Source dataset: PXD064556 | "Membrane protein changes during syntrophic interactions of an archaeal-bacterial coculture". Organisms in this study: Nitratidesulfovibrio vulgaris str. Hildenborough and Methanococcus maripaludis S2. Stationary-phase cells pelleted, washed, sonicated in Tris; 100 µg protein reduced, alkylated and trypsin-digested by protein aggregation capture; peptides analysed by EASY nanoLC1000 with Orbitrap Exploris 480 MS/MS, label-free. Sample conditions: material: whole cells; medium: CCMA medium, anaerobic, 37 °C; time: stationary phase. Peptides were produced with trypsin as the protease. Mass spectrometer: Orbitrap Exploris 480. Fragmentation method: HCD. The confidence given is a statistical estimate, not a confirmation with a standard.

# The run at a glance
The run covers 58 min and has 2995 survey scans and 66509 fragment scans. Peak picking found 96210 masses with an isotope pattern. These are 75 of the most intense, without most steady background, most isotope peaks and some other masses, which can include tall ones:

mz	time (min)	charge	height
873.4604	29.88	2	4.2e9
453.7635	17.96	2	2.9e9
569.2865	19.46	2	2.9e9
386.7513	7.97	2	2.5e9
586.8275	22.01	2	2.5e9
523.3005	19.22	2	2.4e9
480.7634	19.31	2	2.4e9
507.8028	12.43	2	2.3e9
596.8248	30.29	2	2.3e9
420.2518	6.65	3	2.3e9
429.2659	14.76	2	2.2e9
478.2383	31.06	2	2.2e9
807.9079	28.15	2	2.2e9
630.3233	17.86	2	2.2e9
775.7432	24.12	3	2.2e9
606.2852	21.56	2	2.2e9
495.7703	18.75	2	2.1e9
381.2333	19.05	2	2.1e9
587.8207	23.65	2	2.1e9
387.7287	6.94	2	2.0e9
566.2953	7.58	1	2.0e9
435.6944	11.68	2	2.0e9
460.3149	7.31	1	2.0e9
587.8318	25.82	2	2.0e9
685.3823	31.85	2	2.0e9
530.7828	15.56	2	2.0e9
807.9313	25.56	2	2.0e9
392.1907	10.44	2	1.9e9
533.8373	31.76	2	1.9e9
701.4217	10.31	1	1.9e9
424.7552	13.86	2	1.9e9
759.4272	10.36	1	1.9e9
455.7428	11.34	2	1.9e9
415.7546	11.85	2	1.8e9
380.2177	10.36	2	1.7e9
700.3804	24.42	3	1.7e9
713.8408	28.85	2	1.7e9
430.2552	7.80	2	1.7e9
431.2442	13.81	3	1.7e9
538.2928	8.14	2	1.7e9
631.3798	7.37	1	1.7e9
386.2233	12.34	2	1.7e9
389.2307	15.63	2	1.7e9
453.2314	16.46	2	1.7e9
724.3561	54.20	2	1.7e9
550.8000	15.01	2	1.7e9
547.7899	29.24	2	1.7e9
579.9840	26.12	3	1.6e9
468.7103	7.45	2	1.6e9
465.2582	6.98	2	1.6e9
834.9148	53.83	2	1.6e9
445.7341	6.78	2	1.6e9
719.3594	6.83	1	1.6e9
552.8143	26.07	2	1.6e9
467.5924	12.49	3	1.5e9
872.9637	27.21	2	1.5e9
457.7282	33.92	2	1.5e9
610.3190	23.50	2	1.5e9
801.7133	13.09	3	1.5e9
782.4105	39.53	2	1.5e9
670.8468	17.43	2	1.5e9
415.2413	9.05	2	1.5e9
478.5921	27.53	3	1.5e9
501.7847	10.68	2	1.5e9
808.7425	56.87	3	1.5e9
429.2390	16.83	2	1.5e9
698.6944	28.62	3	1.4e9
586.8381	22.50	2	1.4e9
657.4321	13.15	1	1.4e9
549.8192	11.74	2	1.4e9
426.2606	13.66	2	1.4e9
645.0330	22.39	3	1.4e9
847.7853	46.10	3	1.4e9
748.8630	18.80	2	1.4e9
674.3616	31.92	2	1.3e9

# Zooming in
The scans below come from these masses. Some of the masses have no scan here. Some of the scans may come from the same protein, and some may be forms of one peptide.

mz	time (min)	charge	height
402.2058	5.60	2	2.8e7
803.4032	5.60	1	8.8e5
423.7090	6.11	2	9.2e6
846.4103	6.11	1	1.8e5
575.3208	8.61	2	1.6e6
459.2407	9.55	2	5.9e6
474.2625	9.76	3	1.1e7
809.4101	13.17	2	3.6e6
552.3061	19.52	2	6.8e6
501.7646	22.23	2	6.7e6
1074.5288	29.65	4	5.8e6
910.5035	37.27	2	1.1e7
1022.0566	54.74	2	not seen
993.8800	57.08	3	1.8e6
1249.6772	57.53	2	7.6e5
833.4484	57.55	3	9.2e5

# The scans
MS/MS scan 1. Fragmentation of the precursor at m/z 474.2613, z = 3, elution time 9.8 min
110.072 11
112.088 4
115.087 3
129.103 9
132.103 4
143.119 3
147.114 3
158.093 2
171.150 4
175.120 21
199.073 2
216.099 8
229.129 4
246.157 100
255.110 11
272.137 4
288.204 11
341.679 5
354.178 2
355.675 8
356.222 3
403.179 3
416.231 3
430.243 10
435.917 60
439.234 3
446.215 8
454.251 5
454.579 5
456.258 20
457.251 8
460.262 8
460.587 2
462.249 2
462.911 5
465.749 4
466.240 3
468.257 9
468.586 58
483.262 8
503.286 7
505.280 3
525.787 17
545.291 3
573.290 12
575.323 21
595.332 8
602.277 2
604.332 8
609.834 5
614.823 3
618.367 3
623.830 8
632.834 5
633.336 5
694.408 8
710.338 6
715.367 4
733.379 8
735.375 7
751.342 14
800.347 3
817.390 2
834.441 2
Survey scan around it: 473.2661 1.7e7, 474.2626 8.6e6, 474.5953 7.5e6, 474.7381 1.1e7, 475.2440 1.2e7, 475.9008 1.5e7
Peak labels:
175.120  y1
456.258  y4
356.222  y6++
525.787  y9++
575.323  y10++
435.917  y11+++
272.137  b2
573.290  b5
710.338  b6
355.675  b6++
483.262  b8++
623.830  b11++
158.093  y1-NH3
439.234  y4-NH3
595.332  y5-NH3
694.408  y6-NH3
416.231  y7-NH3++
255.110  b2-NH3
354.178  b3-NH3
614.823  b11-H2O++
545.291  a5
468.257  p-H2O+++
468.586  p-NH3+++
110.072  H immonium
112.088  R-NH3 immonium
Likeliest peptide: DRVMAHVRPPSR (almost certain)
From: Iron-sulfur cluster-binding protein (DVU_1614, Q72BM1, Nitratidesulfovibrio vulgaris)

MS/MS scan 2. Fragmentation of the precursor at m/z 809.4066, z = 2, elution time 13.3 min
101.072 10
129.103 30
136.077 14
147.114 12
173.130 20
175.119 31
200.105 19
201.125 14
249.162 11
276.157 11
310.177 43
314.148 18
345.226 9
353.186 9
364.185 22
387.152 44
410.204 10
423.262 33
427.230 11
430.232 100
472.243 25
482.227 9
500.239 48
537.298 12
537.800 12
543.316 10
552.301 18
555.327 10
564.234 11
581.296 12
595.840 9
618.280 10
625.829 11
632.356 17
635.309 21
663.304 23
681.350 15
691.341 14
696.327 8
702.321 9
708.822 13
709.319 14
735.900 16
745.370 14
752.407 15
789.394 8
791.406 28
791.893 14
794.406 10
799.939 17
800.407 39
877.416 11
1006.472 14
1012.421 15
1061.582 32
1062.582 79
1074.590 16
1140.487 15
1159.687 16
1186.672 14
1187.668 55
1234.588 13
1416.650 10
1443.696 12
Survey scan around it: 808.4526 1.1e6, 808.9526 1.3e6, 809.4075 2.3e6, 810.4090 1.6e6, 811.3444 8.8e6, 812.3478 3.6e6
Peak labels:
175.119  y1
345.226  y3
877.416  y9
1006.472  y10
1234.588  y12
1443.696  b15
800.407  p-H2O++
Likeliest peptide: VAGRVEEMSAGGEAVR (highly likely)
From: Methyl-accepting chemotaxis protein (DVU_0094, Q72FW9, Nitratidesulfovibrio vulgaris)

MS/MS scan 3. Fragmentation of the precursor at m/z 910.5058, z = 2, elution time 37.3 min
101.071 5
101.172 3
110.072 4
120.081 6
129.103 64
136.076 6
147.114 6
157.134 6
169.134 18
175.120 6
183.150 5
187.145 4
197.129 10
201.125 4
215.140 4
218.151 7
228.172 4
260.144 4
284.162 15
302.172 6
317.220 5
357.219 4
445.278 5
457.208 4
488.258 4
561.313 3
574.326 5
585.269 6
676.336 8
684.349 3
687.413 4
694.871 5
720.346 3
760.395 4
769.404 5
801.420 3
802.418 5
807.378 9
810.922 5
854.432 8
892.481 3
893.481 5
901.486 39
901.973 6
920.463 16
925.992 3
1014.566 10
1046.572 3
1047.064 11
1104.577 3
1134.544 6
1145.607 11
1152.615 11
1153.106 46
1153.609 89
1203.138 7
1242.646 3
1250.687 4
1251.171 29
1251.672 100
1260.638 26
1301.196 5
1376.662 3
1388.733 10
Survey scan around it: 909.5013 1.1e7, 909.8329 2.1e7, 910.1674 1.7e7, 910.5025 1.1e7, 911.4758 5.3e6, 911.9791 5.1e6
Peak labels: -
Likeliest peptide: no confident match

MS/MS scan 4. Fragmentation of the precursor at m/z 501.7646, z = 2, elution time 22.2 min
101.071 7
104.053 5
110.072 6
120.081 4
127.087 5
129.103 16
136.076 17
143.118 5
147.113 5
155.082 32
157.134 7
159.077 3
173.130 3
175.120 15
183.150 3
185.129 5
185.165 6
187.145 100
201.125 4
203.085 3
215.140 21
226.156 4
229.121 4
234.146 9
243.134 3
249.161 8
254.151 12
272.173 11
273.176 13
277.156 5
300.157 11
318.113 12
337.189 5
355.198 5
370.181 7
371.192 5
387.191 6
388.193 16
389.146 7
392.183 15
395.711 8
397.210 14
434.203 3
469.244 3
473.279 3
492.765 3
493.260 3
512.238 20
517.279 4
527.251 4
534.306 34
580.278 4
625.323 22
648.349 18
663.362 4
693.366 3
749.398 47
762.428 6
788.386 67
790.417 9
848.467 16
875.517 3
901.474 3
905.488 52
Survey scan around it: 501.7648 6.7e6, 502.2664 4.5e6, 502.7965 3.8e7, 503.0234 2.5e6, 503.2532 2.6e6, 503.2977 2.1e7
Peak labels:
147.113  y1
234.146  y2
397.210  y3
512.238  y4
625.323  y5
788.386  y6
901.474  y7
215.140  b2
129.103  y1-H2O
473.279  b4-H2O
187.145  a2
392.183  internal YID
136.076  Y immonium
Likeliest peptide: TLYIDYSK (almost certain)
From: Iron-sulfur cluster-binding protein (DVU_1614, Q72BM1, Nitratidesulfovibrio vulgaris)

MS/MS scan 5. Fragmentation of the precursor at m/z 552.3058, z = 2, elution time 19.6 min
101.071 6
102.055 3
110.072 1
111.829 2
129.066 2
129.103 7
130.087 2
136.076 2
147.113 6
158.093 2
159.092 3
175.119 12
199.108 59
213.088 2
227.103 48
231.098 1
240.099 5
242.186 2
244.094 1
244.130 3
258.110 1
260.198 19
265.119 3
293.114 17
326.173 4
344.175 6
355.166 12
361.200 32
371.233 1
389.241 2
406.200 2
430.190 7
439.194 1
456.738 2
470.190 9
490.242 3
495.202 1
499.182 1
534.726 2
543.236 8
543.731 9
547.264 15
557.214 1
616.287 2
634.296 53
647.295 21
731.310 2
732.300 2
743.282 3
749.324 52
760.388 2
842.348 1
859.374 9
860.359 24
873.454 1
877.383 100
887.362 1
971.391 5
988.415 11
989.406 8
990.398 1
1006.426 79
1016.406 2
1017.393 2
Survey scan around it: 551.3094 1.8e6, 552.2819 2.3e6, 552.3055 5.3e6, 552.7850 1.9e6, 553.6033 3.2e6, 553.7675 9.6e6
Peak labels:
147.113  y1
260.198  y2
543.236  b5
731.310  b7
129.103  y1-H2O
130.087  y1-NH3
242.186  y2-H2O
102.055  a1
101.071  Q immonium
Likeliest peptide: [+42.0106]-SGDLQTSILK (more likely than not)
From: Putative lmo0304 (MMP0759, Q6LZ70, Methanococcus maripaludis), if the peptide is right

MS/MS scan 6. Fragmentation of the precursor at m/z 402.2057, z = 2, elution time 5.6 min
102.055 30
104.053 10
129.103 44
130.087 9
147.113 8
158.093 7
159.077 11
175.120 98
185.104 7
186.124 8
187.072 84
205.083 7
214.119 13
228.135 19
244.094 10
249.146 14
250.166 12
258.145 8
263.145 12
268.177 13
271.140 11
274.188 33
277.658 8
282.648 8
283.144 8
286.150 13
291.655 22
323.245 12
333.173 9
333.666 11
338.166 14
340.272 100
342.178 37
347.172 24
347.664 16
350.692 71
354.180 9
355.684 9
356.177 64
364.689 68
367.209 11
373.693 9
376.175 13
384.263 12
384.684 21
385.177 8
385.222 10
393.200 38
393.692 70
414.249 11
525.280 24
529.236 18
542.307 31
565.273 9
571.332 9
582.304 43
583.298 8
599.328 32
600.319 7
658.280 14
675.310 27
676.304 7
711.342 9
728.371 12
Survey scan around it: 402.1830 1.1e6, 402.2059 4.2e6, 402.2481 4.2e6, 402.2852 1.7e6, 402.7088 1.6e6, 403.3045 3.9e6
Peak labels:
205.083  y2
675.310  y6
414.249  b3
542.307  b4
599.328  b5
728.371  b6
364.689  b6++
187.072  y2-H2O
244.094  y3-H2O
658.280  y6-NH3
268.177  b2-NH3
525.280  b4-NH3
263.145  b4-NH3++
582.304  b5-NH3
291.655  b5-NH3++
711.342  b6-NH3
355.684  b6-H2O++
356.177  b6-NH3++
571.332  a5
393.200  p-H2O++
393.692  p-NH3++
286.150  internal RE
102.055  E immonium
Likeliest peptide: KREQGEG (almost certain)
From: Iron-sulfur cluster-binding protein (DVU_1614, Q72BM1, Nitratidesulfovibrio vulgaris)

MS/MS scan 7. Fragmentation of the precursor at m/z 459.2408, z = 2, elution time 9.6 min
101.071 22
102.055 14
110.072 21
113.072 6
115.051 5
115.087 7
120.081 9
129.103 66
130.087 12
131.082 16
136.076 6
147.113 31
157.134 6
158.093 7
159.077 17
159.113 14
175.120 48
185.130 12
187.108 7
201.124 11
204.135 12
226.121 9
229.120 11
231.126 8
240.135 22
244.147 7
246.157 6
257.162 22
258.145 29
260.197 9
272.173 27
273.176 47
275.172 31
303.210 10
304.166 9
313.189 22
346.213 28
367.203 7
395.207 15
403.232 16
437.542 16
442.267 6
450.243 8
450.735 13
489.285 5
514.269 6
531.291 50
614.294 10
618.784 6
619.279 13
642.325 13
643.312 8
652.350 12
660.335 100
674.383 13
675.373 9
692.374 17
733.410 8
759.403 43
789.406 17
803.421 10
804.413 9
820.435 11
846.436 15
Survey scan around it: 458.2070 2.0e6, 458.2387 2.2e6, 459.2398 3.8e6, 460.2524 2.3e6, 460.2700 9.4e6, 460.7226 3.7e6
Peak labels:
175.120  y1
304.166  y2
403.232  y3
531.291  y4
660.335  y5
759.403  y6
846.436  y7
159.077  b2
258.145  b3
158.093  y1-NH3
514.269  y4-NH3
642.325  y5-H2O
643.312  y5-NH3
240.135  b3-H2O
131.082  a2
101.071  Q immonium
102.055  E immonium
Likeliest peptide: ASVEQVER (almost certain)
From: Methyl-accepting chemotaxis protein (DVU_0094, Q72FW9, Nitratidesulfovibrio vulgaris)

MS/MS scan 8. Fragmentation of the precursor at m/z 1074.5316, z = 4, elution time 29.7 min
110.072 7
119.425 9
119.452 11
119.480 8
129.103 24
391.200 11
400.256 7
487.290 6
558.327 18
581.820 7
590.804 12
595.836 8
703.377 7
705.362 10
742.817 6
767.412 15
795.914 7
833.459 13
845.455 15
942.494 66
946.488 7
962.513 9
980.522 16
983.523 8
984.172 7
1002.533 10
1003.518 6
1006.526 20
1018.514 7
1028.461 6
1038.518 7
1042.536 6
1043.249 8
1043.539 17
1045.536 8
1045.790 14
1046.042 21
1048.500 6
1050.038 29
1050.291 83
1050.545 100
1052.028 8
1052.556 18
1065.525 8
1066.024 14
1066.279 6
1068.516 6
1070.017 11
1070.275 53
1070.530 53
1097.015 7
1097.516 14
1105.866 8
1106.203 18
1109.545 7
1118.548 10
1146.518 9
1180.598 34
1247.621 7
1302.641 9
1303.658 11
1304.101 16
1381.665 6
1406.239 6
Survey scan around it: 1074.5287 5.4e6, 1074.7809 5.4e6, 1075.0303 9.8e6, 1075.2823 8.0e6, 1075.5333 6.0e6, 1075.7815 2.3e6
Peak labels: -
Likeliest peptide: unassigned

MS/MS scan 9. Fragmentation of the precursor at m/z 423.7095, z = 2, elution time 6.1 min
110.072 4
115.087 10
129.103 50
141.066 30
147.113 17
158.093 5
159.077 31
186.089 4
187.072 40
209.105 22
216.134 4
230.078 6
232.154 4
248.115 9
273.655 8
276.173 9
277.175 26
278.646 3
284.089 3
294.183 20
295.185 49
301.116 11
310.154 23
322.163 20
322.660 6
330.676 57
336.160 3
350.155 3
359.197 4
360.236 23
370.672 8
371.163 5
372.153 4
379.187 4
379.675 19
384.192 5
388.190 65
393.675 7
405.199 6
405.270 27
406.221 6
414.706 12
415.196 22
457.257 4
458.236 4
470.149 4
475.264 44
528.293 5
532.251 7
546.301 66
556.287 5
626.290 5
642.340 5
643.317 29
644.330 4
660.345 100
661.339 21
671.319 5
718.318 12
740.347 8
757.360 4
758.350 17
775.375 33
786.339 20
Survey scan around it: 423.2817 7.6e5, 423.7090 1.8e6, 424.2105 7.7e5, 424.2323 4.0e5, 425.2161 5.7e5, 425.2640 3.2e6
Peak labels:
147.113  y1
360.236  y3
475.264  y4
546.301  y5
273.655  y5++
660.345  y6
330.676  y6++
775.375  y7
388.190  y7++
187.072  b2
301.116  b3
372.153  b4
129.103  y1-H2O
457.257  y4-H2O
458.236  y4-NH3
528.293  y5-H2O
642.340  y6-H2O
643.317  y6-NH3
322.163  y6-NH3++
757.360  y7-H2O
758.350  y7-NH3
379.187  y7-H2O++
379.675  y7-NH3++
284.089  b3-NH3
470.149  b5-NH3
159.077  a2
414.706  p-H2O++
415.196  p-NH3++
158.093  internal NA-CO
186.089  internal NA
230.078  internal DN
Likeliest peptide: ADNADRGK (almost certain)
From: Iron-sulfur cluster-binding protein (DVU_1614, Q72BM1, Nitratidesulfovibrio vulgaris)

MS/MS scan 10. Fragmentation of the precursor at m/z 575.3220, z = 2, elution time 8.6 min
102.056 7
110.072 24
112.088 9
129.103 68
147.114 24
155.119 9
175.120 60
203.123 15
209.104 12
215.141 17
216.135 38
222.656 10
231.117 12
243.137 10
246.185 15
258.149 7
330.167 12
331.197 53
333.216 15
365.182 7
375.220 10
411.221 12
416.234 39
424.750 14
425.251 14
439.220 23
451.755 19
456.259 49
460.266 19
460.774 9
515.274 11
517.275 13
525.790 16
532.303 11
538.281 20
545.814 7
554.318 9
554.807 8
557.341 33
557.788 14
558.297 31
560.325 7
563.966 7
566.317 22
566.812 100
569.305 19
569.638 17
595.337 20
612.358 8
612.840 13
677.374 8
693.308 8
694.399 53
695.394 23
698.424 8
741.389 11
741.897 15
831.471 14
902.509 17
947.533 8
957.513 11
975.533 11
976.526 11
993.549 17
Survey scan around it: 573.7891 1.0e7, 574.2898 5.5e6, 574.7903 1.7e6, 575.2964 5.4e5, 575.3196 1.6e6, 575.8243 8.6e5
Against scan 1, this peptide measures about 271.13 Da lighter. The peaks in common include scan 1's y1, y4 and y9++.
Peak labels:
175.120  y1
456.259  y4
612.358  y5
424.750  y7++
460.266  y8++
525.790  y9++
231.117  b2
439.220  b4
538.281  b5
975.533  b9
595.337  y5-NH3
694.399  y6-NH3
831.471  y7-NH3
416.234  y7-NH3++
902.509  y8-NH3
451.755  y8-NH3++
517.275  y9-NH3++
957.513  b9-H2O
203.123  a2
411.221  a4
947.533  a9
566.317  p-H2O++
566.812  p-NH3++
209.104  internal AH
110.072  H immonium
112.088  R-NH3 immonium
425.251  y7++ isotope
Likeliest peptide: VMAHVRPPSR (almost certain)
From: Iron-sulfur cluster-binding protein (DVU_1614, Q72BM1, Nitratidesulfovibrio vulgaris)

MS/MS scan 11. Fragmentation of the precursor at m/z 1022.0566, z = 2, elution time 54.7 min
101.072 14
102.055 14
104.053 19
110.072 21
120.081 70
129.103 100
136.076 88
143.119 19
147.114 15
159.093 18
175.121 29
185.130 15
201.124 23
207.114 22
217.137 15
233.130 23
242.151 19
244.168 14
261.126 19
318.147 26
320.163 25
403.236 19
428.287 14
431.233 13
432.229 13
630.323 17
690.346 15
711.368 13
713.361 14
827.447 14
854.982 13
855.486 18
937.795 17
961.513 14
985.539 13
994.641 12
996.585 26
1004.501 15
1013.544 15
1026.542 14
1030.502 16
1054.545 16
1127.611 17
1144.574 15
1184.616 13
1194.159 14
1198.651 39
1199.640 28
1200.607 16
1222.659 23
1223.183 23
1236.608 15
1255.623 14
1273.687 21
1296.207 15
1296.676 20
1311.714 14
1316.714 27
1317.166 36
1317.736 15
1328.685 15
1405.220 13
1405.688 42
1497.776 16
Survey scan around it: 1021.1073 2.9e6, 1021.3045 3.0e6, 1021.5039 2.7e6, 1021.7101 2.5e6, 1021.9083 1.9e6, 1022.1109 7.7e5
Peak labels: -
Likeliest peptide: no peptide assigned

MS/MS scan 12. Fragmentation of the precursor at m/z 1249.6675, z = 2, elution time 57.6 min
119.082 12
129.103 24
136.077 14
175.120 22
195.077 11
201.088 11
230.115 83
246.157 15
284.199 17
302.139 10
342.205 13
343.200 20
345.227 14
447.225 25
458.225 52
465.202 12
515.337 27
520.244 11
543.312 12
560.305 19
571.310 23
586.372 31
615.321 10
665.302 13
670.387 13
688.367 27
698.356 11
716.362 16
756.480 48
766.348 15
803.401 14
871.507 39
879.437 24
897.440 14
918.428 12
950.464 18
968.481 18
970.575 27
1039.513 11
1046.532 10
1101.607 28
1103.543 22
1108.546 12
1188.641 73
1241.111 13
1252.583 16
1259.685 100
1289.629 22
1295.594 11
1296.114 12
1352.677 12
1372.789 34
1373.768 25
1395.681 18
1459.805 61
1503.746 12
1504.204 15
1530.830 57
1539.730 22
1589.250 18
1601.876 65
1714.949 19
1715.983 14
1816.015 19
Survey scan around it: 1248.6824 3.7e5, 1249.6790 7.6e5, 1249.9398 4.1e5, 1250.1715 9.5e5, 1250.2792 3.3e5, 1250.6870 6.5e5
Peak labels:
175.120  y1
246.157  y2
345.227  y3
515.337  y5
586.372  y6
756.480  y8
871.507  y9
970.575  y10
1101.607  y11
1188.641  y12
1259.685  y13
1372.789  y14
1459.805  y15
1530.830  y16
1601.876  y17
1714.949  y18
1816.015  y19
465.202  b4
897.440  b8
968.481  b9
1039.513  b10
665.302  b6-H2O
766.348  b7-H2O
879.437  b8-H2O
950.464  b9-H2O
1108.546  b11-H2O
201.088  internal AE
284.199  internal LVA
136.077  Y immonium
Likeliest peptide: YTAEFATLAASLASMVDGLAGLVAR (highly likely)
From: Methyl-accepting chemotaxis protein (DVU_0094, Q72FW9, Nitratidesulfovibrio vulgaris)
Probable co-eluting peptide: TQIDIVASESLSGTVYFEMGDTIWGKDDGALGADGK, charge 3, m/z 1249.60; its peaks: b2 230.115, b3 343.200, y5 447.225, b4 458.225, y6 560.305, b5 571.310, y8 688.367, y10 918.428, y12 1103.543, y15 1503.746

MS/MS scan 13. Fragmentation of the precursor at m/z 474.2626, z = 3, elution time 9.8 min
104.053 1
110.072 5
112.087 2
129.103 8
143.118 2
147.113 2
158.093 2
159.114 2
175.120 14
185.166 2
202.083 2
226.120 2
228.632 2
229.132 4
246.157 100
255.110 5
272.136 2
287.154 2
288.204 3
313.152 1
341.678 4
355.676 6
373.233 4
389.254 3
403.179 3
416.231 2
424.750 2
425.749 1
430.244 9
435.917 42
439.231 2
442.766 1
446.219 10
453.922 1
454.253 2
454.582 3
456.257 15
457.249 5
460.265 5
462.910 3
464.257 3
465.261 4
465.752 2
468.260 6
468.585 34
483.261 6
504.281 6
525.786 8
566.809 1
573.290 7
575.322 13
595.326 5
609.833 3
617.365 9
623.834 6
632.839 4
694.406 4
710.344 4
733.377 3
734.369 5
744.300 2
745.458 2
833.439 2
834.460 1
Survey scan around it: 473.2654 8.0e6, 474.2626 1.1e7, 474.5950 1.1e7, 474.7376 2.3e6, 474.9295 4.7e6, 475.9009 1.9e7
The same precursor as scan 1 and at about the same time. Shared peaks include that scan's b6++, b8++, b11++, y1, y4, y9++, y10++ and y11+++.
Peak labels:
175.120  y1
456.257  y4
228.632  y4++
424.750  y7++
460.265  y8++
525.786  y9++
575.322  y10++
435.917  y11+++
272.136  b2
573.290  b5
710.344  b6
355.676  b6++
483.261  b8++
623.834  b11++
158.093  y1-NH3
439.231  y4-NH3
595.326  y5-NH3
694.406  y6-NH3
416.231  y7-NH3++
566.809  y10-NH3++
255.110  b2-NH3
468.260  p-H2O+++
468.585  p-NH3+++
104.053  M immonium
110.072  H immonium
112.087  R-NH3 immonium
Likeliest peptide: DRVMAHVRPPSR (almost certain)
From: Iron-sulfur cluster-binding protein (DVU_1614, Q72BM1, Nitratidesulfovibrio vulgaris)

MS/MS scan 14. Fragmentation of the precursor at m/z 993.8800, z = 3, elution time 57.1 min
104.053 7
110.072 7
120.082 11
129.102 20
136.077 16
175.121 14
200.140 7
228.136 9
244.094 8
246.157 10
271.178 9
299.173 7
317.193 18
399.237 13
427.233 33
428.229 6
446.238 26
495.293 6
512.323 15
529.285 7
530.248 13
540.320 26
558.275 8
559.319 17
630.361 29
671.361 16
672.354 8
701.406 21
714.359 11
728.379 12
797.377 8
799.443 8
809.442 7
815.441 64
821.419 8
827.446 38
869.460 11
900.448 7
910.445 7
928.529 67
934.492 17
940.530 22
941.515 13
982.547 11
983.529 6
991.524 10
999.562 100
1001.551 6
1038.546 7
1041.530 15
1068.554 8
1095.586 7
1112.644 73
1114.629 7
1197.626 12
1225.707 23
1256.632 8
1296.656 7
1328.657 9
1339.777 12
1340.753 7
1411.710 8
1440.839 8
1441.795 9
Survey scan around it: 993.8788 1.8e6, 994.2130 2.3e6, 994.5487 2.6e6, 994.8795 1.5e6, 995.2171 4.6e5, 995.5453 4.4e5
Peak labels:
175.121  y1
246.157  y2
317.193  y3
446.238  y4
559.319  y5
630.361  y6
701.406  y7
815.441  y8
928.529  y9
999.562  y10
1112.644  y11
1225.707  y12
1339.777  y13
1440.839  y14
299.173  b4
427.233  b6
540.320  b7
671.361  b8
728.379  b9
827.446  b10
940.530  b11
1411.710  b16
428.229  y4-H2O
982.547  y10-NH3
869.460  y17-NH3++
983.529  y19-NH3++
1068.554  y21-NH3++
809.442  b10-H2O
271.178  a4
399.237  a6
512.323  a7
200.140  internal NL-CO
228.136  internal NL
244.094  internal DQ
104.053  M immonium
Likeliest peptide: AGGIGAIMGVIGDIADQTNLLALNAAIEAAR (almost certain)
From: Methyl-accepting chemotaxis protein (DVU_0094, Q72FW9, Nitratidesulfovibrio vulgaris)

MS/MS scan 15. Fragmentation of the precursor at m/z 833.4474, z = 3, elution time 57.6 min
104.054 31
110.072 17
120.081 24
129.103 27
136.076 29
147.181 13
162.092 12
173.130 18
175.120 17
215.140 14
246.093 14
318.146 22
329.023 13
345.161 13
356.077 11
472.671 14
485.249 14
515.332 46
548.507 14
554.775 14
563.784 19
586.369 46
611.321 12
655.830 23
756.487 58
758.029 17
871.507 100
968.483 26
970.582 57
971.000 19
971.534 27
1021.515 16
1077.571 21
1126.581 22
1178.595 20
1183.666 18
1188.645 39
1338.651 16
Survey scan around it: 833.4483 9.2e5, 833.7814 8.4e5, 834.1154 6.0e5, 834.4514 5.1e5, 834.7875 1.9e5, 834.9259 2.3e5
The same neutral mass as scan 12, in a different charge state and at about the same time. Recurring here: that scan's b9, y1, y5, y6, y8, y9, y10 and y12.
Peak labels:
175.120  y1
515.332  y5
586.369  y6
756.487  y8
871.507  y9
970.582  y10
1188.645  y12
968.483  b9
318.146  b3-H2O
1021.515  b10-H2O
215.140  internal TL
104.054  M immonium
120.081  F immonium
136.076  Y immonium
Likeliest peptide: YTAEFATLAASLASMVDGLAGLVAR (highly likely)
From: Methyl-accepting chemotaxis protein (DVU_0094, Q72FW9, Nitratidesulfovibrio vulgaris)

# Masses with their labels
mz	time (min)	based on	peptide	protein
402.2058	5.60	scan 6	KREQGEG	Iron-sulfur cluster-binding protein (Q72BM1)
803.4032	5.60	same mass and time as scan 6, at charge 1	KREQGEG	Iron-sulfur cluster-binding protein (Q72BM1)
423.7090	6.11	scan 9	ADNADRGK	Iron-sulfur cluster-binding protein (Q72BM1)
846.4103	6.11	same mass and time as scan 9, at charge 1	ADNADRGK	Iron-sulfur cluster-binding protein (Q72BM1)
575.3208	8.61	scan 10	VMAHVRPPSR	Iron-sulfur cluster-binding protein (Q72BM1)
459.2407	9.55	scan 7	ASVEQVER	Methyl-accepting chemotaxis protein (Q72FW9)
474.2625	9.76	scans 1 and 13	DRVMAHVRPPSR	Iron-sulfur cluster-binding protein (Q72BM1)
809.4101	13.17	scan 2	VAGRVEEMSAGGEAVR	Methyl-accepting chemotaxis protein (Q72FW9)
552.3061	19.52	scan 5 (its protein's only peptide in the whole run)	[+42.0106]-SGDLQTSILK (uncertain)	Putative lmo0304 (Q6LZ70), if the peptide is right (rests on one peptide)
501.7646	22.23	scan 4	TLYIDYSK	Iron-sulfur cluster-binding protein (Q72BM1)
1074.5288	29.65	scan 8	unassigned	-
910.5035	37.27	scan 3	unassigned	-
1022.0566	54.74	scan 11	unassigned	-
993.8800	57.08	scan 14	AGGIGAIMGVIGDIADQTNLLALNAAIEAAR	Methyl-accepting chemotaxis protein (Q72FW9)
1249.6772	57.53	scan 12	YTAEFATLAASLASMVDGLAGLVAR	Methyl-accepting chemotaxis protein (Q72FW9)
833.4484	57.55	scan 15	YTAEFATLAASLASMVDGLAGLVAR	Methyl-accepting chemotaxis protein (Q72FW9)

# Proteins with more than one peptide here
- Scans 1, 4, 6, 9, 10 and 13: 5 peptides of Iron-sulfur cluster-binding protein (DVU_1614, Q72BM1, Nitratidesulfovibrio vulgaris). These scans cover residues 2-17 and 158-176 of its 176 residues.
- Scans 2, 7, 12, 14 and 15: 4 peptides of Methyl-accepting chemotaxis protein (DVU_0094, Q72FW9, Nitratidesulfovibrio vulgaris). These scans cover residues 376-400, 479-494, 546-576 and 618-625 of its 720 residues.